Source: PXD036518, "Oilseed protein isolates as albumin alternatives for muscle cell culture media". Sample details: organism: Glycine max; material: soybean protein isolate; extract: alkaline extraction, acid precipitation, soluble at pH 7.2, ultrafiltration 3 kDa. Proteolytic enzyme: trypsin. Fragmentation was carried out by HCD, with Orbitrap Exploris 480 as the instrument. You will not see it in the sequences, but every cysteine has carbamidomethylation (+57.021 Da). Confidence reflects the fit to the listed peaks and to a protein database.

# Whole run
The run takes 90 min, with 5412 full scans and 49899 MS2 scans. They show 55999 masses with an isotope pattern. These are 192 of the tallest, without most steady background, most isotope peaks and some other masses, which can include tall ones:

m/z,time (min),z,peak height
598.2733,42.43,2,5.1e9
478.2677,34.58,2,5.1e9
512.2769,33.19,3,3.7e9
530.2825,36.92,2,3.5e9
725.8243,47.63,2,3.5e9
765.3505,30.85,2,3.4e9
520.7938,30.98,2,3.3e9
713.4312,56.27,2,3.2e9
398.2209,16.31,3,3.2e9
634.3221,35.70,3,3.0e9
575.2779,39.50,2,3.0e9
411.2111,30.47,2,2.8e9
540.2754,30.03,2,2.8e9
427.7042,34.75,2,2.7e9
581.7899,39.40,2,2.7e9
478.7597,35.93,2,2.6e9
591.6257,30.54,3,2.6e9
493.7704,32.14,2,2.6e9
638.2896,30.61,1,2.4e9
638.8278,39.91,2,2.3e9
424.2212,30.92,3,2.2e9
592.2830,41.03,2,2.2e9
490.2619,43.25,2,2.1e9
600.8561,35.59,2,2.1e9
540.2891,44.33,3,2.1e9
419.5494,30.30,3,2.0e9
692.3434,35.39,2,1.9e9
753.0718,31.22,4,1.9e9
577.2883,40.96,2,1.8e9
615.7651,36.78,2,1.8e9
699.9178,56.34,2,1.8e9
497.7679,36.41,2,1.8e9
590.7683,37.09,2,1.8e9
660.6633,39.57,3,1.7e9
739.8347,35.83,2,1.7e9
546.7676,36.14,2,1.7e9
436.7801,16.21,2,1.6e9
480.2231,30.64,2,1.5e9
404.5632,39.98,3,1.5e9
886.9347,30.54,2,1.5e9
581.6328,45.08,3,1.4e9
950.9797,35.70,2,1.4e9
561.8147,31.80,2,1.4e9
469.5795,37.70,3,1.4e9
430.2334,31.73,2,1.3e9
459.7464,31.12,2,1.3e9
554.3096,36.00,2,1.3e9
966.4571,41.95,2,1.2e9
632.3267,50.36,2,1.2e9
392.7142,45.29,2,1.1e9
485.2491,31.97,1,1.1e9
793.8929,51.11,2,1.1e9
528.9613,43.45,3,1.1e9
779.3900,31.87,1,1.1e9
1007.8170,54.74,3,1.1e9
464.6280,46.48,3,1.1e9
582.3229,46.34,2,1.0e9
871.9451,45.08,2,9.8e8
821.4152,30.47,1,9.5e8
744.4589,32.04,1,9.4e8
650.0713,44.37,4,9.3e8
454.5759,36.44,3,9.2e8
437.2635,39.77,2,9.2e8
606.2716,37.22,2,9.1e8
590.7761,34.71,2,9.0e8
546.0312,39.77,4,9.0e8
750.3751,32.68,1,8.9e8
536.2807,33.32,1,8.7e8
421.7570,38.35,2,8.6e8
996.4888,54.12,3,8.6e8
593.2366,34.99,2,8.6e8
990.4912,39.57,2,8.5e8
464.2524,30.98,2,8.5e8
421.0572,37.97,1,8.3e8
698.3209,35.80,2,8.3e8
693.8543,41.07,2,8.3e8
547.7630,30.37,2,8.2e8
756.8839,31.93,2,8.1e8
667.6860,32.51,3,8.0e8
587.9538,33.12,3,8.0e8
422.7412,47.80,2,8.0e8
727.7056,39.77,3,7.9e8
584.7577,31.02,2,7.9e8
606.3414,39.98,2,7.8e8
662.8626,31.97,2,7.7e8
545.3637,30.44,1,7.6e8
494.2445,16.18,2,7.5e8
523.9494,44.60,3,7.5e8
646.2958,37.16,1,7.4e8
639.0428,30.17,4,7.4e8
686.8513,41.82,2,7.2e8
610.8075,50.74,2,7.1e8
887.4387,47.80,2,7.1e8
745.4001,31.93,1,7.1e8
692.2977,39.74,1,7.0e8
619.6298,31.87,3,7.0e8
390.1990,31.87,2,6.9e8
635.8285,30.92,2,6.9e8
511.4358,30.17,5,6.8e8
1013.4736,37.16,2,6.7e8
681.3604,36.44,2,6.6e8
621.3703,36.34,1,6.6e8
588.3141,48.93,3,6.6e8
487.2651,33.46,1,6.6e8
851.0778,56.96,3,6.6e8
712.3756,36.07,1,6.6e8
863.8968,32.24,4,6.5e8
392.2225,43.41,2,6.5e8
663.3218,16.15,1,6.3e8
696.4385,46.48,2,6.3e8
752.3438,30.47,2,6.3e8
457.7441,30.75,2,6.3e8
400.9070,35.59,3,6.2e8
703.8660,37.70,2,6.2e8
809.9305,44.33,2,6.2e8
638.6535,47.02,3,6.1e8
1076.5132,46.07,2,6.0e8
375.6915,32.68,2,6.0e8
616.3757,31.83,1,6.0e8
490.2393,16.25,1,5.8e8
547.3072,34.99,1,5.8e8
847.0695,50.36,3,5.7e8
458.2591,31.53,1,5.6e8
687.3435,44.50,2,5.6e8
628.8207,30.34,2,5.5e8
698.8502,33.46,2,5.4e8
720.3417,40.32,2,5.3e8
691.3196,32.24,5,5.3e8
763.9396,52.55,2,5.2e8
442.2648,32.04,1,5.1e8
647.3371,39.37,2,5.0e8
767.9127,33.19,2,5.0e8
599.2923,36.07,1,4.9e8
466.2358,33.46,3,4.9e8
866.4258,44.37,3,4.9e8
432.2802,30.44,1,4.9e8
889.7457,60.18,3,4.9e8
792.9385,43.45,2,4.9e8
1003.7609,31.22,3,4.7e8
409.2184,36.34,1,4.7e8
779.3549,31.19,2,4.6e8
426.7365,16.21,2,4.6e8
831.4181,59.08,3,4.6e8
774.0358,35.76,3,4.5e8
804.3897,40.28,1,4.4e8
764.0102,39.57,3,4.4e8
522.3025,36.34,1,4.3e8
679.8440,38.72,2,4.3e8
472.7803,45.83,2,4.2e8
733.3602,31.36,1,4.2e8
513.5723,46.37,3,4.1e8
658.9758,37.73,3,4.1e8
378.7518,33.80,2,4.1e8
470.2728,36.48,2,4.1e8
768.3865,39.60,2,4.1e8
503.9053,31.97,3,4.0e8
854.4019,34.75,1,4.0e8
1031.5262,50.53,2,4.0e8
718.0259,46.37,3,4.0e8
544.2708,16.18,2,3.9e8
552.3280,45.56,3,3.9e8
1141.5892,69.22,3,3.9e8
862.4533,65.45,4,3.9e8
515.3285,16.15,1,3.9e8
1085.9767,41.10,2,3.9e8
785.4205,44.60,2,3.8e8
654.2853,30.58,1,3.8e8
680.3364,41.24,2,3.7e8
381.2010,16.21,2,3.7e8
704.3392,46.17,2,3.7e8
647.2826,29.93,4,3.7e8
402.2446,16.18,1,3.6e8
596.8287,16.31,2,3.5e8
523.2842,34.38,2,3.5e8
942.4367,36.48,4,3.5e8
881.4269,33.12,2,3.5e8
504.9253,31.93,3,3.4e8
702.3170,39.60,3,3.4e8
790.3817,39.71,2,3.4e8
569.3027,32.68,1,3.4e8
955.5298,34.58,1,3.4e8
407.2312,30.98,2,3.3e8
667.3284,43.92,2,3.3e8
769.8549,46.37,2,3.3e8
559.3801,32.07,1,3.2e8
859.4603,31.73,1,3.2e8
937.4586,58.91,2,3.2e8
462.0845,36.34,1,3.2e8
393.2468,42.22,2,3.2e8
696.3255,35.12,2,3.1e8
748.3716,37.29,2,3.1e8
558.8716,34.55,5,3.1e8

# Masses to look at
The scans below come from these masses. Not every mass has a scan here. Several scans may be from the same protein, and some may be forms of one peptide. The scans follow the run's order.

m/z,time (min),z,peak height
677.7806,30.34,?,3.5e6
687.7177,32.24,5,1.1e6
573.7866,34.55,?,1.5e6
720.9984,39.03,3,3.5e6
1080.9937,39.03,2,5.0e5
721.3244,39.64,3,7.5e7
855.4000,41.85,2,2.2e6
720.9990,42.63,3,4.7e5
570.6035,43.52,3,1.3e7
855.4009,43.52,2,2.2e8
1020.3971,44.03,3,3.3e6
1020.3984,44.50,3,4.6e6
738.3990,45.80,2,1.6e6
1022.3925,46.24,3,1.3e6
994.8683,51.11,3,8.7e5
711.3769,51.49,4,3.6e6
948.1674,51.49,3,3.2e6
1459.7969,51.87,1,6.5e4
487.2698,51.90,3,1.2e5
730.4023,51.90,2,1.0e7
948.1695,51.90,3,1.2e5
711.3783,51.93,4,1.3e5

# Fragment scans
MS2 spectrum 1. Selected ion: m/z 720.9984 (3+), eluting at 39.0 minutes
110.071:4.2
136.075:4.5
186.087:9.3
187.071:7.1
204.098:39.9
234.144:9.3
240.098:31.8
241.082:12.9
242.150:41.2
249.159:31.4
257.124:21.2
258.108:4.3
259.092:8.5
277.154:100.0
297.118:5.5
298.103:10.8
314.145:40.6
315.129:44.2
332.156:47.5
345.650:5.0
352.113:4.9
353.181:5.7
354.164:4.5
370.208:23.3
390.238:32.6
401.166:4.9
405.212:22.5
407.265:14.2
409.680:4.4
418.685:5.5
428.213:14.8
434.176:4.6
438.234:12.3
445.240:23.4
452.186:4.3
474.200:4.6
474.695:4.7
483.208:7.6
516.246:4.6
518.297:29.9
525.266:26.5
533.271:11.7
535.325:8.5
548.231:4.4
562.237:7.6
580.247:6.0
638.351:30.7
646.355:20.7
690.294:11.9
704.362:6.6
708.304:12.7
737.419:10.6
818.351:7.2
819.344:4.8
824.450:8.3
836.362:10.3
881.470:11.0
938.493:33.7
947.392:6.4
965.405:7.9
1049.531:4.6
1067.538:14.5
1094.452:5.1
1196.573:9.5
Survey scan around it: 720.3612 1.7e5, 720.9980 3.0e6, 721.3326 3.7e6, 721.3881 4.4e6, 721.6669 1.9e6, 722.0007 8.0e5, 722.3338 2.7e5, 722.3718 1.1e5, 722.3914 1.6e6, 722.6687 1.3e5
Call: Q[Deamidated]GQHQQQEEEGGSVLSGFSK
Match probability: 90%
Close rivals: QGQ[Deamidated]HQQQEEEGGSVLSGFSK (prob. 5%)
Labelled peaks (top candidate): 234.144 = y2 +SK | 438.234 = y4 +GF | 525.266 = y5 +S | 638.351 = y6 +L | 737.419 = y7 +V | 824.450 = y8 +S | 881.470 = y9 +G | 938.493 = y10 +G | 1067.538 = y11 +E | 1196.573 = y12 +E | 187.071 = b2 +Q[Deamidated]G | 315.129 = b3 +Q | 452.186 = b4 +H | 580.247 = b5 +Q | 708.304 = b6 +Q | 836.362 = b7 +Q | 418.685 = b7(2+) | 965.405 = b8 +E | 483.208 = b8(2+) | 1094.452 = b9 +E | 1049.531 = y11-18 | 297.118 = b3-18 | 298.103 = b3-17 | 434.176 = b4-18 | 562.237 = b5-18 | 690.294 = b6-18 | 345.650 = b6-18(2+) | 818.351 = b7-18 | 819.344 = b7-17 | 409.680 = b7-18(2+) | 947.392 = b8-18 | 474.200 = b8-18(2+) | 474.695 = b8-17(2+) | 405.212 = int(LSGF) | 110.071 = immonium H

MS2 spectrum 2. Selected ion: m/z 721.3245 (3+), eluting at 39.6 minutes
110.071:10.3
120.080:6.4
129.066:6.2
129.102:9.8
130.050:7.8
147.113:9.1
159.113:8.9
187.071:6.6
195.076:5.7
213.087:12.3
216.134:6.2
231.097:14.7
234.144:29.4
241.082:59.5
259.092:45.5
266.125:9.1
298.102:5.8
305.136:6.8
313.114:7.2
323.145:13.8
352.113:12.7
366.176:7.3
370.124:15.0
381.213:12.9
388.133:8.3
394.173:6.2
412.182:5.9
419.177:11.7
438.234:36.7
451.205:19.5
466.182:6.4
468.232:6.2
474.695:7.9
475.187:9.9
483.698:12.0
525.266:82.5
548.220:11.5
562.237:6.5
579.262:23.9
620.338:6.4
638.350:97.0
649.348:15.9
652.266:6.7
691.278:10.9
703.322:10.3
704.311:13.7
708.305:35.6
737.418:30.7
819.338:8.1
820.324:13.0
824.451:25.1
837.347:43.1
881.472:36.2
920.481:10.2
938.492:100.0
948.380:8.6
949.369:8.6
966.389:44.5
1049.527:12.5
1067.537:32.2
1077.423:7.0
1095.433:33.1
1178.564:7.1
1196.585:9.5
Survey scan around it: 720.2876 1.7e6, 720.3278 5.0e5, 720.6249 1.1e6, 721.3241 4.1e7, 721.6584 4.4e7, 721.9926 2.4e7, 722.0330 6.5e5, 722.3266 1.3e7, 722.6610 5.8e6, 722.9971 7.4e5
Against scan 1, this peptide measures about 0.98 Da heavier. The peaks in common include that scan's y5, y6, y7, y8, y9, y10, y11 and y12. Moved by the same mass, divided by the ion's charge: that scan's b7 to 837.347, b7(2+) to 419.177, b8 to 966.389, b8(2+) to 483.698, b9 to 1095.433.
Call: QGQHQQ[Deamidated]Q[Deamidated]EEEGGSVLSGFSK
Match probability: 90%
Close rivals: n/a
Labelled peaks: 147.113 = y1 +K | 234.144 = y2 +S | 381.213 = y3 +F | 438.234 = y4 +G | 525.266 = y5 +S | 638.350 = y6 +L | 737.418 = y7 +V | 824.451 = y8 +S | 881.472 = y9 +G | 938.492 = y10 +G | 1067.537 = y11 +E | 1196.585 = y12 +E | 451.205 = b4 | 579.262 = b5 +Q | 708.305 = b6 +Q[Deamidated] | 837.347 = b7 +Q[Deamidated] | 419.177 = b7(2+) | 966.389 = b8 +E | 483.698 = b8(2+) | 1095.433 = b9 +E | 548.220 = b9(2+) | 129.102 = y1-18 | 216.134 = y2-18 | 620.338 = y6-18 | 920.481 = y10-18 | 1049.527 = y11-18 | 1178.564 = y12-18 | 562.237 = b5-17 | 691.278 = b6-17 | 819.338 = b7-18 | 820.324 = b7-17 | 948.380 = b8-18 | 949.369 = b8-17 | 474.695 = b8-18(2+) | 475.187 = b8-17(2+) | 1077.423 = b9-18 | 187.071 = int(EG) | 231.097 = int(Q[Deamidated]Q[Deamidated]-28) | 259.092 = int(Q[Deamidated]Q[Deamidated]) | 266.125 = int(QH) | 323.145 = int(GQH) | 370.124 = int(Q[Deamidated]Q[Deamidated]E-18) | 388.133 = int(Q[Deamidated]Q[Deamidated]E) | 110.071 = immonium H | 120.080 = immonium F

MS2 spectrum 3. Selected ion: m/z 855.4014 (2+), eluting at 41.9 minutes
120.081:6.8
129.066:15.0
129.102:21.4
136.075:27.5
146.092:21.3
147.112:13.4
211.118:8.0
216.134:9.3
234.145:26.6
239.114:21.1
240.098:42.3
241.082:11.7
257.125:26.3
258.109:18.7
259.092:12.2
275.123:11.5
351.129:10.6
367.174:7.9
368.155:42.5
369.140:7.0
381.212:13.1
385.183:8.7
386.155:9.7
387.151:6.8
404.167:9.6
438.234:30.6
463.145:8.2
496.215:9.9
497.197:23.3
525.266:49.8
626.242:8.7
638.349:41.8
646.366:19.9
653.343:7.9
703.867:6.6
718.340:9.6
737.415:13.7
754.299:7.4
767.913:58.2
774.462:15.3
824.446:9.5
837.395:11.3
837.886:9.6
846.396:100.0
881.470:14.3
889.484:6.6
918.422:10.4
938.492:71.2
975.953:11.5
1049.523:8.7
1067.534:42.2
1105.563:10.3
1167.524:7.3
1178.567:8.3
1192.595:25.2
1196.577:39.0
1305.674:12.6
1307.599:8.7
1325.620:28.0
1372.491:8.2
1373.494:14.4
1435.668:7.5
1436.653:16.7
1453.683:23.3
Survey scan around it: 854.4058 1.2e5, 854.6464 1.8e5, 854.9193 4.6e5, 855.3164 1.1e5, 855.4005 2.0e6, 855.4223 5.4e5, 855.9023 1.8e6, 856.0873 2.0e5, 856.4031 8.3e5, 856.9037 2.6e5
Compared with scan 1, the neutral mass is about 451.19 Da lighter. Recurring here: that scan's y5, y6, y7, y8, y9, y10, y11 and y12. Shifted by that mass: scan 1's b6 to 257.125 (b2 here), b7 to 385.183 (b3 here).
Call: QQQEEEGGSVLSGFSK
Match probability: 99%
Close rivals: n/a
Labelled peaks: 147.112 = y1 +K | 234.145 = y2 +S | 381.212 = y3 +F | 438.234 = y4 +G | 525.266 = y5 +S | 638.349 = y6 +L | 737.415 = y7 +V | 824.446 = y8 +S | 881.470 = y9 +G | 938.492 = y10 +G | 1067.534 = y11 +E | 1196.577 = y12 +E | 1325.620 = y13 +E | 1453.683 = y14 +Q | 257.125 = b2 +QQ | 385.183 = b3 +Q | 129.102 = y1-18 | 216.134 = y2-18 | 1049.523 = y11-18 | 1178.567 = y12-18 | 1307.599 = y13-18 | 1435.668 = y14-18 | 1436.653 = y14-17 | 718.340 = y14-18(2+) | 239.114 = b2-18 | 240.098 = b2-17 | 367.174 = b3-18 | 368.155 = b3-17 | 496.215 = b4-18 | 497.197 = b4-17 | 626.242 = b5-17 | 754.299 = b6-18 | 1167.524 = b11-18 | 846.396 = prec-18(2+) | 241.082 = int(EE-18) | 258.109 = int(QE) | 259.092 = int(EE) | 369.140 = int(QEE-18) | 387.151 = int(QEE) | 120.081 = immonium F

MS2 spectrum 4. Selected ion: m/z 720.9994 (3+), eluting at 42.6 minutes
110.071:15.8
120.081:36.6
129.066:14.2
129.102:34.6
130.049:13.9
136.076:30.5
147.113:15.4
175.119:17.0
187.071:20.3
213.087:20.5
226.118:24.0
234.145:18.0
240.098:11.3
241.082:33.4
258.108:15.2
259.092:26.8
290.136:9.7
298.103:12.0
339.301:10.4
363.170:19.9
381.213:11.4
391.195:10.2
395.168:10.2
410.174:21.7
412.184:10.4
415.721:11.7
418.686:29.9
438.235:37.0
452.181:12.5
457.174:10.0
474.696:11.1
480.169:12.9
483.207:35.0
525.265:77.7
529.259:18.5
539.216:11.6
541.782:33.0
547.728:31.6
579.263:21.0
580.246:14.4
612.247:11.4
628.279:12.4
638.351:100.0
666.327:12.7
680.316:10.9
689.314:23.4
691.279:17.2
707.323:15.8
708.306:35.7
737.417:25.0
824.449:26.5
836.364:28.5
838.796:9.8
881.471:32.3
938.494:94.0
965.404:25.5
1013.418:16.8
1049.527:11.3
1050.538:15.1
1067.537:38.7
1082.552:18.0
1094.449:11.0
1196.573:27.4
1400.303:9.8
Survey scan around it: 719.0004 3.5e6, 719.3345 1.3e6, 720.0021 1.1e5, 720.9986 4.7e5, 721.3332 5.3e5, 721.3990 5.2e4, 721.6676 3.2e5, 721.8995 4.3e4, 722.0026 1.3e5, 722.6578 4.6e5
Same precursor as scan 1, but 4 min later. Shared peaks include that scan's y5, y6, y7, y8, y9, y10, y11 and y12.
Call: Q[Deamidated]GQHQQQEEEGGSVLSGFSK
Match probability: 55%
Close rivals: QGQ[Deamidated]HQQQEEEGGSVLSGFSK (prob. 35%)
Labelled peaks (top candidate): 147.113 = y1 +K | 234.145 = y2 +S | 381.213 = y3 +F | 438.235 = y4 +G | 525.265 = y5 +S | 638.351 = y6 +L | 737.417 = y7 +V | 824.449 = y8 +S | 881.471 = y9 +G | 938.494 = y10 +G | 1067.537 = y11 +E | 1196.573 = y12 +E | 187.071 = b2 +Q[Deamidated]G | 580.246 = b5 +QHQ | 708.306 = b6 +Q | 836.364 = b7 +Q | 418.686 = b7(2+) | 965.404 = b8 +E | 483.207 = b8(2+) | 1094.449 = b9 +E | 547.728 = b9(2+) | 612.247 = b10(2+) +E | 129.102 = y1-18 | 1049.527 = y11-18 | 298.103 = b3-17 | 691.279 = b6-17 | 410.174 = b7-17(2+) | 474.696 = b8-17(2+) | 539.216 = b9-17(2+) | 240.098 = int(QE-18) | 241.082 = int(EE-18) | 258.108 = int(QE) | 259.092 = int(EE) | 110.071 = immonium H | 120.081 = immonium F

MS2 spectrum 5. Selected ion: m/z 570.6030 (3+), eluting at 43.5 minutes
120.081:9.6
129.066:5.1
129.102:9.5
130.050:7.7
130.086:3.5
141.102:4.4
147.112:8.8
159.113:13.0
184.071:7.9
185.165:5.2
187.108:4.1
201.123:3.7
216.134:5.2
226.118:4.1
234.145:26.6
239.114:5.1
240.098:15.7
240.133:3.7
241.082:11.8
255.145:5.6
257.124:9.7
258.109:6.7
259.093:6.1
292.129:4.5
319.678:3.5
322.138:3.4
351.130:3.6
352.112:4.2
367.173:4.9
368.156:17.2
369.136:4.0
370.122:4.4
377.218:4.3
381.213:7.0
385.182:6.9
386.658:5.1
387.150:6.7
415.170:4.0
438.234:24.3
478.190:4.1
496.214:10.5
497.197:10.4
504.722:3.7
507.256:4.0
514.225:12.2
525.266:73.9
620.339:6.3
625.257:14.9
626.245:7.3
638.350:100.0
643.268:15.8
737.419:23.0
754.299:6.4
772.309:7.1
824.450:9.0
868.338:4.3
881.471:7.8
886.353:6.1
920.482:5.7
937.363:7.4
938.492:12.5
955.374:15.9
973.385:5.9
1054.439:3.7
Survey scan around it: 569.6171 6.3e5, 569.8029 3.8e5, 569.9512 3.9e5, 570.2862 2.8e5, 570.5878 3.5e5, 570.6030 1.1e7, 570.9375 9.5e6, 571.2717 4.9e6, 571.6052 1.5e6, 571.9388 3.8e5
Same neutral mass as scan 3, at another charge, but 2 min later. Shared peaks include that scan's y3, y4, y5, y6, y7, y8, y9 and y10.
Call: QQQEEEGGSVLSGFSK
Match probability: 99%
Close rivals: n/a
Labelled peaks: 147.112 = y1 +K | 234.145 = y2 +S | 381.213 = y3 +F | 438.234 = y4 +G | 525.266 = y5 +S | 638.350 = y6 +L | 319.678 = y6(2+) | 737.419 = y7 +V | 824.450 = y8 +S | 881.471 = y9 +G | 938.492 = y10 +G | 257.124 = b2 +QQ | 385.182 = b3 +Q | 514.225 = b4 +E | 643.268 = b5 +E | 772.309 = b6 +E | 886.353 = b8 +GG | 973.385 = b9 +S | 129.102 = y1-18 | 130.086 = y1-17 | 216.134 = y2-18 | 507.256 = y5-18 | 620.339 = y6-18 | 920.482 = y10-18 | 239.114 = b2-18 | 240.098 = b2-17 | 367.173 = b3-18 | 368.156 = b3-17 | 496.214 = b4-18 | 497.197 = b4-17 | 625.257 = b5-18 | 626.245 = b5-17 | 754.299 = b6-18 | 868.338 = b8-18 | 955.374 = b9-18 | 1054.439 = b10-18 | 159.113 = int(SV-28) | 187.108 = int(SV) | 201.123 = int(LS) | 241.082 = int(EE-18) | 258.109 = int(QE) | 259.093 = int(EE) | 292.129 = int(SGF) | 387.150 = int(QEE) | 120.081 = immonium F

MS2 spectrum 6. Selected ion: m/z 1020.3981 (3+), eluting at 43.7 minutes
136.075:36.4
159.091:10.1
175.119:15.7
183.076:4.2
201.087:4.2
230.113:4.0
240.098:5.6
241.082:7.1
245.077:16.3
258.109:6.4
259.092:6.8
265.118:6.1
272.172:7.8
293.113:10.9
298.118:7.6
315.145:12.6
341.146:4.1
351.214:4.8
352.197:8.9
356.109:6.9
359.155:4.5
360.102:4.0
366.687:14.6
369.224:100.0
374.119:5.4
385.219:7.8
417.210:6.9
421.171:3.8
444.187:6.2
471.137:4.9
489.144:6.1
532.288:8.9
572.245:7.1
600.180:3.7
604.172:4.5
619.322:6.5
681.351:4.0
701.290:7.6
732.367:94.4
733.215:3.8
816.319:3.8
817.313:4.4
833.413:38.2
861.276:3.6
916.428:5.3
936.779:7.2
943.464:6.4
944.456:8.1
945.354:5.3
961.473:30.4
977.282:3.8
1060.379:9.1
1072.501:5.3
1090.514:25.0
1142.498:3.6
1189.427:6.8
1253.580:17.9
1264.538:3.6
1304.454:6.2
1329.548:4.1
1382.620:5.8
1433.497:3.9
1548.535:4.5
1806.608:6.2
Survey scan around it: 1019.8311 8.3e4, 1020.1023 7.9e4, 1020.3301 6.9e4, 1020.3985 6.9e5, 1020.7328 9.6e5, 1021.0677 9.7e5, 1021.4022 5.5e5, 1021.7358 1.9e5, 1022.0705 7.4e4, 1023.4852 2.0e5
Call: WQEQEDEDEDEDEEYEQTP[Oxidation]SYPPR
Match probability: 90%
Close rivals: n/a
Labelled peaks: 175.119 = y1 +R | 272.172 = y2 +P | 369.224 = y3 +P | 532.288 = y4 +Y | 619.322 = y5 +S | 732.367 = y6 +P[Oxidation] | 366.687 = y6(2+) | 833.413 = y7 +T | 417.210 = y7(2+) | 961.473 = y8 +Q | 1090.514 = y9 +E | 1253.580 = y10 +Y | 1382.620 = y11 +E | 315.145 = b2 +WQ | 444.187 = b3 +E | 572.245 = b4 +Q | 701.290 = b5 +E | 816.319 = b6 +D | 945.354 = b7 +E | 1060.379 = b8 +D | 1189.427 = b9 +E | 1304.454 = b10 +D | 1433.497 = b11 +E | 1548.535 = b12 +D | 1806.608 = b14 +EE | 351.214 = y3-18 | 352.197 = y3-17 | 943.464 = y8-18 | 1072.501 = y9-18 | 298.118 = b2-17 | 183.076 = int(P[Oxidation]S-18) | 201.087 = int(P[Oxidation]S) | 230.113 = int(QT) | 240.098 = int(QE-18) | 241.082 = int(EE-18) | 245.077 = int(ED) | 258.109 = int(QE) | 259.092 = int(EE) | 265.118 = int(EY-28) | 293.113 = int(EY) | 341.146 = int(EQT-18) | 356.109 = int(EDE-18) | 359.155 = int(EQT) | 360.102 = int(DED) | 374.119 = int(EDE) | 421.171 = int(YEQ) | 489.144 = int(EDED) | 136.075 = immonium Y | 159.091 = immonium W

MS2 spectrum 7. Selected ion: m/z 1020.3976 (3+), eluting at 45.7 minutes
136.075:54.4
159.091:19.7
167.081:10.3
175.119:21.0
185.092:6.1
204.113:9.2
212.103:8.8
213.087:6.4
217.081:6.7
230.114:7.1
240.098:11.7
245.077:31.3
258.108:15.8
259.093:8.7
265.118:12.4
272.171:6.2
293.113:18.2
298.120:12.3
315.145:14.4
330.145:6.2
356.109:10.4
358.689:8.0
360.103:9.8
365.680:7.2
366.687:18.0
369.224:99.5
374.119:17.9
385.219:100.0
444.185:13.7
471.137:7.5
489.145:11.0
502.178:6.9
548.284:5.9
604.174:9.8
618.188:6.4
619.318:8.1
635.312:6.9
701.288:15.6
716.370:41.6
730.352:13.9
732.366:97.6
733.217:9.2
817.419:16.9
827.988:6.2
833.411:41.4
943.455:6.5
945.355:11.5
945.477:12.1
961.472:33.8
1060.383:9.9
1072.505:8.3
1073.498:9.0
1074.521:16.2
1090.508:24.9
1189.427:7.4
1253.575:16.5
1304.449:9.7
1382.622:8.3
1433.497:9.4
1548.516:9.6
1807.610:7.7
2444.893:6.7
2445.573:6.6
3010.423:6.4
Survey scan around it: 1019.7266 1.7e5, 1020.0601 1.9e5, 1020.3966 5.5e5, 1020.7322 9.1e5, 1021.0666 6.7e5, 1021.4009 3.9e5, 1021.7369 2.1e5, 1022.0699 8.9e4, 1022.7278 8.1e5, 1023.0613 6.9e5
Same precursor as scan 6, but 2 min later. A modification may sit on another residue here, which would move the fragments between the two sites. Recurring here: that scan's y2, y6, y6(2+), y7, y8, y9, y10 and y11.
Call: WQEQEDEDEDEDEEYEQTPSYP[Oxidation]PR
Match probability: 65%
Close rivals: n/a
Labelled peaks: 175.119 = y1 +R | 272.171 = y2 +P | 385.219 = y3 +P[Oxidation] | 548.284 = y4 +Y | 635.312 = y5 +S | 732.366 = y6 +P | 366.687 = y6(2+) | 833.411 = y7 +T | 961.472 = y8 +Q | 1090.508 = y9 +E | 1253.575 = y10 +Y | 1382.622 = y11 +E | 315.145 = b2 +WQ | 444.185 = b3 +E | 701.288 = b5 +QE | 945.355 = b7 +DE | 1060.383 = b8 +D | 1189.427 = b9 +E | 1304.449 = b10 +D | 1433.497 = b11 +E | 1548.516 = b12 +D | 943.455 = y8-18 | 1072.505 = y9-18 | 1073.498 = y9-17 | 298.120 = b2-17 | 167.081 = int(PS-18) | 185.092 = int(PS) | 212.103 = int(QT-18) | 217.081 = int(ED-28) | 230.114 = int(QT) | 240.098 = int(QE-18) | 245.077 = int(ED) | 258.108 = int(QE) | 259.093 = int(EE) | 265.118 = int(EY-28) | 293.113 = int(EY) | 356.109 = int(EDE-18) | 360.103 = int(DED) | 374.119 = int(EDE) | 489.145 = int(EDED) | 502.178 = int(EQED) | 136.075 = immonium Y | 159.091 = immonium W

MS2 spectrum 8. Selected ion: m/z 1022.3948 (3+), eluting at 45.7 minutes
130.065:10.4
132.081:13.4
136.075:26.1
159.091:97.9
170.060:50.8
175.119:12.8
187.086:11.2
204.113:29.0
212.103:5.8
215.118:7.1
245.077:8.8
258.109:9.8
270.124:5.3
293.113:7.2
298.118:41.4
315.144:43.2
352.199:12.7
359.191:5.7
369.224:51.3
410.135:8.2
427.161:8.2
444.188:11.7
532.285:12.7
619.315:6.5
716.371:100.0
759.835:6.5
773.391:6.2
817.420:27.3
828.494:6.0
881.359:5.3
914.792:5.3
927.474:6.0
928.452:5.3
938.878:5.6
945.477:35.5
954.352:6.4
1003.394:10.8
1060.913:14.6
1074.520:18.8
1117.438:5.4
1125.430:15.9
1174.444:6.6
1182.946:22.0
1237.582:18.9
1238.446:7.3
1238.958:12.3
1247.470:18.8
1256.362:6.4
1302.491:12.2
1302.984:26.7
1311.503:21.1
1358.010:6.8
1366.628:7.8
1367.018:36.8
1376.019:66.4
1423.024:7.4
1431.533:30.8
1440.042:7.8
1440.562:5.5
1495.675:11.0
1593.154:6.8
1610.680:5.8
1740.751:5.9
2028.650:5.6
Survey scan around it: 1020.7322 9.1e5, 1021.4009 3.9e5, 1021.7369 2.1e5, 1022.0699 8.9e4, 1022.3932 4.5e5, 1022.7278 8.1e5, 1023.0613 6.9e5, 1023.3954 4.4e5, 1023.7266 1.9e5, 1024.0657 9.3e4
Against scan 6, this peptide measures about 5.99 Da heavier. Shared peaks include that scan's b2, b3, y1, y3, y4 and y5.
Call: WQEQEDEDEDEDEEYEQTPSYPPR with a sodium ion in place of a proton (+21.982 Da); the site is not settled
Match probability: 90%
Close rivals: n/a
Labelled peaks: 175.119 = y1 +R | 369.224 = y3 +PP | 532.285 = y4 +Y | 619.315 = y5 +S | 716.371 = y6 +P | 817.420 = y7 +T | 945.477 = y8 +Q | 1074.520 = y9 +E | 1237.582 = y10 +Y | 1366.628 = y11 +E | 1495.675 = y12 +E | 1610.680 = y13 +D | 881.359 = y14(2+) +E[Cation:Na] | 938.878 = y15(2+) +D | 1003.394 = y16(2+) +E | 1060.913 = y17(2+) +D | 1125.430 = y18(2+) +E | 1182.946 = y19(2+) +D | 1247.470 = y20(2+) +E | 1311.503 = y21(2+) +Q | 1376.019 = y22(2+) +E | 1440.042 = y23(2+) +Q | 315.144 = b2 +WQ | 444.188 = b3 +E | 352.199 = y3-17 | 927.474 = y8-18 | 928.452 = y8-17 | 1174.444 = y19-17(2+) | 1238.446 = y20-18(2+) | 1238.958 = y20-17(2+) | 1302.491 = y21-18(2+) | 1302.984 = y21-17(2+) | 1367.018 = y22-18(2+) | 1431.533 = y23-17(2+) | 298.118 = b2-17 | 427.161 = b3-17 | 245.077 = int(ED) | 258.109 = int(QE) | 293.113 = int(EY) | 136.075 = immonium Y | 159.091 = immonium W

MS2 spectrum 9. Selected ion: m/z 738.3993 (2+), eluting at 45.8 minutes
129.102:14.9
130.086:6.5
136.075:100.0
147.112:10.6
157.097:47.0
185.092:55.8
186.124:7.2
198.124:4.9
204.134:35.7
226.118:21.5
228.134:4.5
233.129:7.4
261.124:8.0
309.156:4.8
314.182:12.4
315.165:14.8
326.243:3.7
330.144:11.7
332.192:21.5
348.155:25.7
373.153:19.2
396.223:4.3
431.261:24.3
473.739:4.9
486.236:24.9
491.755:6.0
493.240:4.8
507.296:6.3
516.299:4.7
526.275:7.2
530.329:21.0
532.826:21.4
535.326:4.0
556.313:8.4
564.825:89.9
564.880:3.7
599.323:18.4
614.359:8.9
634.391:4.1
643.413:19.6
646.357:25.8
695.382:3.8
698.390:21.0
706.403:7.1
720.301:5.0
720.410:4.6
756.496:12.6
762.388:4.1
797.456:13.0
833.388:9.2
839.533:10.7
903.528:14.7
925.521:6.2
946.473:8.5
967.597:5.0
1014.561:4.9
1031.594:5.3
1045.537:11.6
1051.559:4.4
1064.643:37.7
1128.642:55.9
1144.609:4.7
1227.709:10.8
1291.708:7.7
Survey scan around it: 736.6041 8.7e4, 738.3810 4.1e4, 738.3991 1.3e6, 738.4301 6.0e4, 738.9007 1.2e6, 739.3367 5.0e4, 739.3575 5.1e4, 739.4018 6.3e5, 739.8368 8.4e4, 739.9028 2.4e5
Call: SPYPQM[Oxidation]IIVVQGK
Match probability: 99%
Close rivals: n/a
Labelled peaks: 147.112 = y1 +K | 204.134 = y2 +G | 332.192 = y3 +Q | 431.261 = y4 +V | 530.329 = y5 +V | 643.413 = y6 +I | 756.496 = y7 +I | 903.528 = y8 +M[Oxidation] | 1031.594 = y9 +Q | 516.299 = y9(2+) | 1128.642 = y10 +P | 564.825 = y10(2+) | 1291.708 = y11 +Y | 646.357 = y11(2+) | 185.092 = b2 +SP | 348.155 = b3 +Y | 720.301 = b6 +PQM[Oxidation] | 833.388 = b7 +I | 946.473 = b8 +I | 1045.537 = b9 +V | 1144.609 = b10 +V | 129.102 = y1-18 | 130.086 = y1-17 | 186.124 = y2-18 | 314.182 = y3-18 | 315.165 = y3-17 | 839.533 = y8-64 | 967.597 = y9-64 | 1014.561 = y9-17 | 1064.643 = y10-64 | 532.826 = y10-64(2+) | 556.313 = y10-17(2+) | 1227.709 = y11-64 | 614.359 = y11-64(2+) | 330.144 = b3-18 | 157.097 = a2 | 706.403 = prec-64(2+) | 198.124 = int(PQ-28) | 226.118 = int(PQ) | 228.134 = int(VQ) | 233.129 = int(PY-28) | 261.124 = int(PY) | 326.243 = int(IIV) | 373.153 = int(PQM[Oxidation]) | 486.236 = int(PYPQ) | 599.323 = int(PQM[Oxidation]II) | 698.390 = int(PQM[Oxidation]IIV) | 136.075 = immonium Y

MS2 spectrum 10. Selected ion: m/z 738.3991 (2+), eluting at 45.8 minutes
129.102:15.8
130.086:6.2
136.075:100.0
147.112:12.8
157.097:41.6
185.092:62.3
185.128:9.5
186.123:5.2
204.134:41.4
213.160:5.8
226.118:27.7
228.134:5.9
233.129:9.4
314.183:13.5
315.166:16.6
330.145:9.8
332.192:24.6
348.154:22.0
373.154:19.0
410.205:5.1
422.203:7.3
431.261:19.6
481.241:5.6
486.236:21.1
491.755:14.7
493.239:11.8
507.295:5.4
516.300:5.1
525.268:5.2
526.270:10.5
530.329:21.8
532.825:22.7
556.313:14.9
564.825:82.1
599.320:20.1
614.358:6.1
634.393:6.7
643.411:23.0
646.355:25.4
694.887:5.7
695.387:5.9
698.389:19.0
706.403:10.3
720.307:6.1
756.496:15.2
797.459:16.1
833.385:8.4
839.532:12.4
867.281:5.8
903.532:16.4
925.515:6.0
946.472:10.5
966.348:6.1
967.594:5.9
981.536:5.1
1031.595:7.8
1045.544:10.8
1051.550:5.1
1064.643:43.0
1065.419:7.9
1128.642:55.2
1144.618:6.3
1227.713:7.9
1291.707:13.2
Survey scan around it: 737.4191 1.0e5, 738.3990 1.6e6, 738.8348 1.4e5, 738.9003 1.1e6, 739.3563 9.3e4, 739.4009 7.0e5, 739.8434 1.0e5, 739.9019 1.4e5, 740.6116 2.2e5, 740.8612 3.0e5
Same precursor as scan 9 and at about the same time. The peaks in common include scan 9's y7, y8, y9, y9(2+), y10, y10(2+), y11 and y11(2+).
Call: SPYPQM[Oxidation]IIVVQGK
Match probability: 99%
Close rivals: n/a
Labelled peaks: 147.112 = y1 +K | 204.134 = y2 +G | 332.192 = y3 +Q | 431.261 = y4 +V | 530.329 = y5 +V | 643.411 = y6 +I | 756.496 = y7 +I | 903.532 = y8 +M[Oxidation] | 1031.595 = y9 +Q | 516.300 = y9(2+) | 1128.642 = y10 +P | 564.825 = y10(2+) | 1291.707 = y11 +Y | 646.355 = y11(2+) | 694.887 = y12(2+) +P | 185.092 = b2 +SP | 348.154 = b3 +Y | 720.307 = b6 +PQM[Oxidation] | 833.385 = b7 +I | 946.472 = b8 +I | 1045.544 = b9 +V | 129.102 = y1-18 | 130.086 = y1-17 | 186.123 = y2-18 | 314.183 = y3-18 | 315.166 = y3-17 | 839.532 = y8-64 | 967.594 = y9-64 | 1064.643 = y10-64 | 532.825 = y10-64(2+) | 556.313 = y10-17(2+) | 1227.713 = y11-64 | 614.358 = y11-64(2+) | 330.145 = b3-18 | 981.536 = b9-64 | 157.097 = a2 | 706.403 = prec-64(2+) | 213.160 = int(IV) | 226.118 = int(PQ) | 228.134 = int(VQ) | 373.154 = int(PQM[Oxidation]) | 486.236 = int(PYPQ) | 599.320 = int(PQM[Oxidation]II) | 698.389 = int(PQM[Oxidation]IIV) | 136.075 = immonium Y | 695.387 = y12(2+) isotope

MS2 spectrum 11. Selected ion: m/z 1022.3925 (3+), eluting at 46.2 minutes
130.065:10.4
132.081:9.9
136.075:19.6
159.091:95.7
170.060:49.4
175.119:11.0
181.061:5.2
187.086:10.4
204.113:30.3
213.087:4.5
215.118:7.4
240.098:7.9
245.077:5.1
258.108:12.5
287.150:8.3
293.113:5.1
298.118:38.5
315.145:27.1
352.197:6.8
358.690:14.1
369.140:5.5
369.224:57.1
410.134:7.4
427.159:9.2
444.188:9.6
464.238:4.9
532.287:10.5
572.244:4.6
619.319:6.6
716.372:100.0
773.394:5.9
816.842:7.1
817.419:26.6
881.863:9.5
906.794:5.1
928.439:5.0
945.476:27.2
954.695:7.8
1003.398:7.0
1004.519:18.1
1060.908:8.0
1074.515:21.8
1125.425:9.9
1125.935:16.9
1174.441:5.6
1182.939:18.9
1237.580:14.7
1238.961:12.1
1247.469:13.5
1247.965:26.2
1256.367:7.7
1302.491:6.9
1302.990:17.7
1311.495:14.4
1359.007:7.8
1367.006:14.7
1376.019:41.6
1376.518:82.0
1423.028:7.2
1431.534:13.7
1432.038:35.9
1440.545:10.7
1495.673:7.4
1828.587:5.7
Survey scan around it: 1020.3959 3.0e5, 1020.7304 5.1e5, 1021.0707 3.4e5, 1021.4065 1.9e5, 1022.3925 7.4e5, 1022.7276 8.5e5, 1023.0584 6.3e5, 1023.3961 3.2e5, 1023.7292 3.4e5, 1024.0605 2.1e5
Same precursor as scan 8 and at about the same time. A modification may sit on another residue here, which would move the fragments between the two sites. Shared peaks include scan 8's y12, y16(2+), y17(2+), y18(2+), y19(2+), y20(2+), y21(2+) and y22(2+).
Call: WQEQEDEDEDEDEEYEQTPSYPPR + a sodium ion in place of a proton (+21.982 Da) (site open)
Match probability: 90%
Close rivals: n/a
Labelled peaks: 175.119 = y1 +R | 369.224 = y3 +PP | 532.287 = y4 +Y | 619.319 = y5 +S | 716.372 = y6 +P | 358.690 = y6(2+) | 817.419 = y7 +T | 945.476 = y8 +Q | 1074.515 = y9 +E | 1237.580 = y10 +Y | 1495.673 = y12 +EE | 816.842 = y13(2+) +D[Cation:Na] | 1003.398 = y16(2+) +EDE | 1060.908 = y17(2+) +D | 1125.425 = y18(2+) +E | 1182.939 = y19(2+) +D | 1247.469 = y20(2+) +E | 1311.495 = y21(2+) +Q | 1376.019 = y22(2+) +E | 315.145 = b2 +WQ | 444.188 = b3 +E | 572.244 = b4 +Q | 1828.587 = b14 | 352.197 = y3-17 | 464.238 = y8-18(2+) | 1174.441 = y19-17(2+) | 1238.961 = y20-17(2+) | 1302.491 = y21-18(2+) | 1302.990 = y21-17(2+) | 1367.006 = y22-18(2+) | 1431.534 = y23-17(2+) | 298.118 = b2-17 | 427.159 = b3-17 | 287.150 = a2 | 240.098 = int(QE-18) | 245.077 = int(ED) | 258.108 = int(QE) | 293.113 = int(EY) | 136.075 = immonium Y | 159.091 = immonium W | 1125.935 = y18(2+) isotope | 1247.965 = y20(2+) isotope | 1376.518 = y22(2+) isotope | 1432.038 = y23-17(2+) isotope

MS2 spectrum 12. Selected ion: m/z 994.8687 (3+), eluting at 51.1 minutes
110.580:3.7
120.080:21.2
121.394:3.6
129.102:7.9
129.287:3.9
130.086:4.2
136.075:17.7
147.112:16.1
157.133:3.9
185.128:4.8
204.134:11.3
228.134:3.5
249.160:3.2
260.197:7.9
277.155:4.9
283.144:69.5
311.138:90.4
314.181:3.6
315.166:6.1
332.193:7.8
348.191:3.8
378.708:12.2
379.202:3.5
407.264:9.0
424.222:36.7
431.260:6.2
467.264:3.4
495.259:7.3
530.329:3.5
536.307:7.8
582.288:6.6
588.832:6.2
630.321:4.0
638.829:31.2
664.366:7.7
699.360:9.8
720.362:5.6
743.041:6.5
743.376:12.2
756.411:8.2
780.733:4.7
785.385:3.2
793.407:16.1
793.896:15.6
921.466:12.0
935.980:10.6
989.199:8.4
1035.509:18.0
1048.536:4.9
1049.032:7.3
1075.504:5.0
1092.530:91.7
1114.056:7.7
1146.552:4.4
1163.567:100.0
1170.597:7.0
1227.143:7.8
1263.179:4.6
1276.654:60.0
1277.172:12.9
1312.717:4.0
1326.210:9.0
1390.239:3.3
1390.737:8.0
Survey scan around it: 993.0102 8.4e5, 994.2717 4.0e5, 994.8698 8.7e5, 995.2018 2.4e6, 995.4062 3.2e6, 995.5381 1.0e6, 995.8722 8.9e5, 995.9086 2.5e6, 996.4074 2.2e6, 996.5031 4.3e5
Relative to scan 9, the neutral mass is about 1506.80 Da heavier. Shared peaks include that scan's y1, y2, y3, y4 and y5.
Call: RTLNRN[Deamidated]GLHLPSYSPYPQMIIVVQGK
Match probability: 85%
Close rivals: n/a
Labelled peaks: 147.112 = y1 +K | 204.134 = y2 +G | 332.193 = y3 +Q | 431.260 = y4 +V | 530.329 = y5 +V | 756.411 = b6 | 378.708 = b6(2+) | 588.832 = b10(2+) | 935.980 = b16(2+) | 1048.536 = b18(2+) +PQ | 1114.056 = b19(2+) +M | 1170.597 = b20(2+) +I | 1227.143 = b21(2+) +I | 1326.210 = b23(2+) +VV | 1390.239 = b24(2+) +Q | 129.102 = y1-18 | 130.086 = y1-17 | 314.181 = y3-18 | 315.166 = y3-17 | 989.199 = prec-17(3+) | 136.075 = immonium Y | 1049.032 = b18(2+) isotope | 1390.737 = b24(2+) isotope

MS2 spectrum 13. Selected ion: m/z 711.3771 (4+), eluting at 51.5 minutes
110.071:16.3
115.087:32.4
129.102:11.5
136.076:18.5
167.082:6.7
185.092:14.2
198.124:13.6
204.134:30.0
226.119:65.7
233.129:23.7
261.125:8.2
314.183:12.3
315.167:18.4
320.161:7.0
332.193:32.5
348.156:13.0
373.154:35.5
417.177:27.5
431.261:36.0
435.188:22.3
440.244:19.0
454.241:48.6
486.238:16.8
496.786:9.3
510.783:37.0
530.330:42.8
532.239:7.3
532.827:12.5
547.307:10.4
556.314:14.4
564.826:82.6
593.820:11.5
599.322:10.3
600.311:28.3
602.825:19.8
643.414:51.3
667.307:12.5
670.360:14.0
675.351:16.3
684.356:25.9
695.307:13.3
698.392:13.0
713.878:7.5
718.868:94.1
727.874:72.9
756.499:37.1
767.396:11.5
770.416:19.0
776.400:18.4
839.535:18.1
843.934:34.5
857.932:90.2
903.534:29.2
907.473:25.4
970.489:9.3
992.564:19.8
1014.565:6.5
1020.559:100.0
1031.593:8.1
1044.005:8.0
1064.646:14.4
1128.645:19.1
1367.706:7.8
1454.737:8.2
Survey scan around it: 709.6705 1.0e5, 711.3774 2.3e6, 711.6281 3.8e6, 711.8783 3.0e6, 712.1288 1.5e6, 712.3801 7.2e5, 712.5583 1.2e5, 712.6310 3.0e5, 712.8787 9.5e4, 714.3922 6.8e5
Compared with scan 12, this peptide measures about 140.10 Da lighter. Recurring here: scan 12's y2, y3, y4 and y5. Moved by the same mass, divided by the ion's charge: scan 12's b19(2+) to 1044.005 (b18(2+) here).
Call: TLNRN[Deamidated]GLHLPSYSPYPQM[Oxidation]IIVVQGK
Match probability: 85%
Close rivals: TLN[Deamidated]RNGLHLPSYSPYPQM[Oxidation]IIVVQGK (prob. 10%)
Labelled peaks (top candidate): 204.134 = y2 +GK | 332.193 = y3 +Q | 431.261 = y4 +V | 530.330 = y5 +V | 643.414 = y6 +I | 756.499 = y7 +I | 903.534 = y8 +M[Oxidation] | 1031.593 = y9 +Q | 1128.645 = y10 +P | 564.826 = y10(2+) | 600.311 = b5 | 770.416 = b7 +GL | 907.473 = b8 +H | 454.241 = b8(2+) | 1020.559 = b9 +L | 510.783 = b9(2+) | 602.825 = b11(2+) +PS | 1367.706 = b12 +Y | 684.356 = b12(2+) | 1454.737 = b13 +S | 727.874 = b13(2+) | 776.400 = b14(2+) +P | 857.932 = b15(2+) +Y | 970.489 = b17(2+) +PQ | 1044.005 = b18(2+) +M[Oxidation] | 129.102 = y1-18 | 314.183 = y3-18 | 315.167 = y3-17 | 839.535 = y8-64 | 1014.565 = y9-17 | 1064.646 = y10-64 | 532.827 = y10-64(2+) | 556.314 = y10-17(2+) | 320.161 = b6-18(2+) | 593.820 = b11-18(2+) | 675.351 = b12-18(2+) | 718.868 = b13-18(2+) | 767.396 = b14-18(2+) | 992.564 = a9 | 167.082 = int(PS-18) | 185.092 = int(PS) | 198.124 = int(PQ-28) | 226.119 = int(PQ) | 233.129 = int(PY-28) | 261.125 = int(PY) | 348.156 = int(PSY) | 373.154 = int(PQM[Oxidation]) | 435.188 = int(PSYS) | 486.238 = int(PYPQ) | 532.239 = int(PSYSP) | 599.322 = int(PQM[Oxidation]II) | 695.307 = int(PSYSPY) | 698.392 = int(PQM[Oxidation]IIV) | 110.071 = immonium H | 136.076 = immonium Y

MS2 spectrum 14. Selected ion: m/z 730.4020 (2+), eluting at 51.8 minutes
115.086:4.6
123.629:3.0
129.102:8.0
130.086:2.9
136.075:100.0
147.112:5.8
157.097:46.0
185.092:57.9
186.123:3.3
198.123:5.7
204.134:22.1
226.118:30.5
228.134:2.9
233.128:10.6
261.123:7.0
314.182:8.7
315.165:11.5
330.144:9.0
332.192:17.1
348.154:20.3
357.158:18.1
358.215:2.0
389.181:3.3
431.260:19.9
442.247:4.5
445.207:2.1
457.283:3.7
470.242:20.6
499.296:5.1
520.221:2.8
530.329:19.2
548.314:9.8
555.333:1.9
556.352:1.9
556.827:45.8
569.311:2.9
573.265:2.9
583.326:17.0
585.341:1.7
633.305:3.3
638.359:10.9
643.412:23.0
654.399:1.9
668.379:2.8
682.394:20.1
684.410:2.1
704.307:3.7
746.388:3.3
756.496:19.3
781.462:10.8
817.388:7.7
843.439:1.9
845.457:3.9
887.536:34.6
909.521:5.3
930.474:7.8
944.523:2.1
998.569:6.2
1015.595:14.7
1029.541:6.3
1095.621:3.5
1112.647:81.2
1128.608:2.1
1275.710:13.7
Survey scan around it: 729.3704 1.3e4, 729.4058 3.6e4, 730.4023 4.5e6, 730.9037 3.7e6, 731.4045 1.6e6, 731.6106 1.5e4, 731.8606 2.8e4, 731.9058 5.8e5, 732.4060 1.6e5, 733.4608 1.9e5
Compared with scan 10, the neutral mass is about 15.99 Da lighter. The peaks in common include scan 10's b3, y1, y2, y3, y4, y5, y6 and y7. Moved by the same mass: scan 10's b6 to 704.307, b7 to 817.388, b8 to 930.474, b9 to 1029.541, y8 to 887.536.
Call: SPYPQMIIVVQGK
Match probability: 99%
Close rivals: n/a
Labelled peaks: 147.112 = y1 +K | 204.134 = y2 +G | 332.192 = y3 +Q | 431.260 = y4 +V | 530.329 = y5 +V | 643.412 = y6 +I | 756.496 = y7 +I | 887.536 = y8 +M | 1015.595 = y9 +Q | 1112.647 = y10 +P | 556.827 = y10(2+) | 1275.710 = y11 +Y | 638.359 = y11(2+) | 185.092 = b2 +SP | 348.154 = b3 +Y | 445.207 = b4 +P | 573.265 = b5 +Q | 704.307 = b6 +M | 817.388 = b7 +I | 930.474 = b8 +I | 1029.541 = b9 +V | 1128.608 = b10 +V | 129.102 = y1-18 | 130.086 = y1-17 | 186.123 = y2-18 | 314.182 = y3-18 | 315.165 = y3-17 | 998.569 = y9-17 | 1095.621 = y10-17 | 548.314 = y10-17(2+) | 330.144 = b3-18 | 157.097 = a2 | 198.123 = int(PQ-28) | 226.118 = int(PQ) | 228.134 = int(VQ) | 233.128 = int(PY-28) | 261.123 = int(PY) | 357.158 = int(PQM) | 358.215 = int(MII) | 389.181 = int(YPQ) | 457.283 = int(MIIV) | 470.242 = int(PQMI) | 520.221 = int(YPQM) | 583.326 = int(PQMII) | 682.394 = int(PQMIIV) | 136.075 = immonium Y

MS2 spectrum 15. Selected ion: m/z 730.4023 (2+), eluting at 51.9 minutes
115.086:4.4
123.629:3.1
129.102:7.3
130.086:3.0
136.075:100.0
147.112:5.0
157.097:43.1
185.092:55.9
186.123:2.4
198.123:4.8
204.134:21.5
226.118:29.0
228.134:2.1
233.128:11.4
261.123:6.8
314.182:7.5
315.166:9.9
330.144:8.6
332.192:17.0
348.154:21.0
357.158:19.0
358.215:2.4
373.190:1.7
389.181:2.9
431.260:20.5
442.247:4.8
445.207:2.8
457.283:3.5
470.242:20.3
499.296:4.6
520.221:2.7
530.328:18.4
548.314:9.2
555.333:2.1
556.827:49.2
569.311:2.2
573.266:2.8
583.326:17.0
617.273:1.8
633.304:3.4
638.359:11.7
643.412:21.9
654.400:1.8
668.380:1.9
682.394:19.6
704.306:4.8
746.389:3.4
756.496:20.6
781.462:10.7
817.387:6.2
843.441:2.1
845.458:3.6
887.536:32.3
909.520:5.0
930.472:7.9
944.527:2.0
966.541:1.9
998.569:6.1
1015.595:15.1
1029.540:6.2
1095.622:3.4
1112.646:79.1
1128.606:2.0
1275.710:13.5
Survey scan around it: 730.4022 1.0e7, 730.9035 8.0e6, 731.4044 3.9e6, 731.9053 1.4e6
Same precursor as scan 14 and at about the same time. The peaks in common include scan 14's y6, y7, y8, y9, y10, y10(2+), y11 and y11(2+).
Call: SPYPQMIIVVQGK
Match probability: 99%
Close rivals: n/a
Labelled peaks: 147.112 = y1 +K | 204.134 = y2 +G | 332.192 = y3 +Q | 431.260 = y4 +V | 530.328 = y5 +V | 643.412 = y6 +I | 756.496 = y7 +I | 887.536 = y8 +M | 1015.595 = y9 +Q | 1112.646 = y10 +P | 556.827 = y10(2+) | 1275.710 = y11 +Y | 638.359 = y11(2+) | 185.092 = b2 +SP | 348.154 = b3 +Y | 445.207 = b4 +P | 573.266 = b5 +Q | 704.306 = b6 +M | 817.387 = b7 +I | 930.472 = b8 +I | 1029.540 = b9 +V | 1128.606 = b10 +V | 129.102 = y1-18 | 130.086 = y1-17 | 186.123 = y2-18 | 314.182 = y3-18 | 315.166 = y3-17 | 998.569 = y9-17 | 1095.622 = y10-17 | 548.314 = y10-17(2+) | 330.144 = b3-18 | 157.097 = a2 | 198.123 = int(PQ-28) | 226.118 = int(PQ) | 228.134 = int(VQ) | 233.128 = int(PY-28) | 261.123 = int(PY) | 357.158 = int(PQM) | 358.215 = int(MII) | 373.190 = int(QMI) | 389.181 = int(YPQ) | 457.283 = int(MIIV) | 470.242 = int(PQMI) | 520.221 = int(YPQM) | 583.326 = int(PQMII) | 617.273 = int(PYPQM) | 682.394 = int(PQMIIV) | 136.075 = immonium Y

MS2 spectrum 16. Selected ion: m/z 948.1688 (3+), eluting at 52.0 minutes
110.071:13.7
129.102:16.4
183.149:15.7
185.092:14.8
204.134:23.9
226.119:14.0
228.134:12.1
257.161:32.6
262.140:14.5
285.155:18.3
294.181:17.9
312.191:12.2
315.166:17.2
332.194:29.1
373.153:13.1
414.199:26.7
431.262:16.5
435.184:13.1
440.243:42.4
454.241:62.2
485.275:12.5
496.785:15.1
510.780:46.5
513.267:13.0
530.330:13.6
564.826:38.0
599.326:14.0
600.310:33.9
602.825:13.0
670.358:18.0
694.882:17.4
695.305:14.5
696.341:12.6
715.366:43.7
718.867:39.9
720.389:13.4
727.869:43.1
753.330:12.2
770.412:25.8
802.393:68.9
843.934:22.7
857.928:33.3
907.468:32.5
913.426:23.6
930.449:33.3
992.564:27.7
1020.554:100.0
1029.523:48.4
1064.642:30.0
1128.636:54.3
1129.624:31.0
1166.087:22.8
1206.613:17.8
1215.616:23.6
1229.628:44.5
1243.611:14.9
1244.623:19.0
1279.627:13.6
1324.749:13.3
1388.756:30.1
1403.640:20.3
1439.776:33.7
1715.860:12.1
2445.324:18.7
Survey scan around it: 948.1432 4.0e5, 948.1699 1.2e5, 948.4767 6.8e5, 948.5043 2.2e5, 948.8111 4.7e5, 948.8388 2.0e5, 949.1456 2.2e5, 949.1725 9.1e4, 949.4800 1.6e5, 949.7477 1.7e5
Same neutral mass as scan 13, at another charge and at about the same time. Shared peaks include that scan's b13(2+), b15(2+), y2, y3, y4, y5, y10 and y10(2+).
Call: TLNRN[Deamidated]GLHLPSYSPYPQM[Oxidation]IIVVQGK
Match probability: 90%
Close rivals: TLN[Deamidated]RNGLHLPSYSPYPQM[Oxidation]IIVVQGK (prob. 5%)
Labelled peaks (top candidate): 204.134 = y2 +GK | 332.194 = y3 +Q | 431.262 = y4 +V | 530.330 = y5 +V | 1128.636 = y10 | 564.826 = y10(2+) | 1388.756 = y12 +PY | 694.882 = y12(2+) | 485.275 = b4 | 600.310 = b5 +N[Deamidated] | 770.412 = b7 +GL | 907.468 = b8 +H | 454.241 = b8(2+) | 1020.554 = b9 +L | 510.780 = b9(2+) | 602.825 = b11(2+) +PS | 727.869 = b13(2+) +YS | 857.928 = b15(2+) +PY | 1206.613 = b21(2+) | 129.102 = y1-18 | 315.166 = y3-17 | 1064.642 = y10-64 | 718.867 = b13-18(2+) | 992.564 = a9 | 185.092 = int(PS) | 226.119 = int(PQ) | 228.134 = int(LN) | 285.155 = int(VQG) | 373.153 = int(PQM[Oxidation]) | 435.184 = int(PSYS) | 695.305 = int(PSYSPY) | 110.071 = immonium H

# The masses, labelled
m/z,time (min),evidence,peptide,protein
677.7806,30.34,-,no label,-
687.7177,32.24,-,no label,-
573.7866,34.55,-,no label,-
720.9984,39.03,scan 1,Q[Deamidated]GQHQQQEEEGGSVLSGFSK (site uncertain),a variant or close relative of GY5
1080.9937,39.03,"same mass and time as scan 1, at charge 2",Q[Deamidated]GQHQQQEEEGGSVLSGFSK (site uncertain),a variant or close relative of GY5
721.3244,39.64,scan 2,QGQHQQ[Deamidated]Q[Deamidated]EEEGGSVLSGFSK,a variant or close relative of GY5
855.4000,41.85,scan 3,QQQEEEGGSVLSGFSK,a variant or close relative of GY5
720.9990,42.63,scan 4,Q[Deamidated]GQHQQQEEEGGSVLSGFSK (site uncertain),a variant or close relative of GY5
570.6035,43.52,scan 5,QQQEEEGGSVLSGFSK,a variant or close relative of GY5
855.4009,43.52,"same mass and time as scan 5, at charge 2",QQQEEEGGSVLSGFSK,a variant or close relative of GY5
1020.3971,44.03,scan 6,WQEQEDEDEDEDEEYEQTP[Oxidation]SYPPR,a variant or close relative of GY5
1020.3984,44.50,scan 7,WQEQEDEDEDEDEEYEQTPSYP[Oxidation]PR (uncertain),"a variant or close relative of GY5, if the peptide is right"
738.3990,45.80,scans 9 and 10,SPYPQM[Oxidation]IIVVQGK,a variant or close relative of GY5
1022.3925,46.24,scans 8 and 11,WQEQEDEDEDEDEEYEQTPSYPPR with a sodium ion in place of a proton (+21.982 Da); the site is not settled,a variant or close relative of GY5
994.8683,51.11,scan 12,RTLNRN[Deamidated]GLHLPSYSPYPQMIIVVQGK,a variant or close relative of GY5
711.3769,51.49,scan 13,TLNRN[Deamidated]GLHLPSYSPYPQM[Oxidation]IIVVQGK (site uncertain),a variant or close relative of GY5
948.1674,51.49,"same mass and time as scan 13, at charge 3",TLNRN[Deamidated]GLHLPSYSPYPQM[Oxidation]IIVVQGK (site uncertain),a variant or close relative of GY5
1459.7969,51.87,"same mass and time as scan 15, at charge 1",SPYPQMIIVVQGK,a variant or close relative of GY5
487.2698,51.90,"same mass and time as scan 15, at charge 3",SPYPQMIIVVQGK,a variant or close relative of GY5
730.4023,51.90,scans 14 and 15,SPYPQMIIVVQGK,a variant or close relative of GY5
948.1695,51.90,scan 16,TLNRN[Deamidated]GLHLPSYSPYPQM[Oxidation]IIVVQGK (site uncertain),a variant or close relative of GY5
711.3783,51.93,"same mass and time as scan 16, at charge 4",TLNRN[Deamidated]GLHLPSYSPYPQM[Oxidation]IIVVQGK (site uncertain),a variant or close relative of GY5

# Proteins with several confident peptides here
- Scans 1, 2, 3, 4, 5, 6, 8, 9, 10, 11, 12, 13, 14, 15 and 16: 6 peptides of Glycinin G5 (GY5, P04347) or of its close relatives. Scan 7 may belong here too.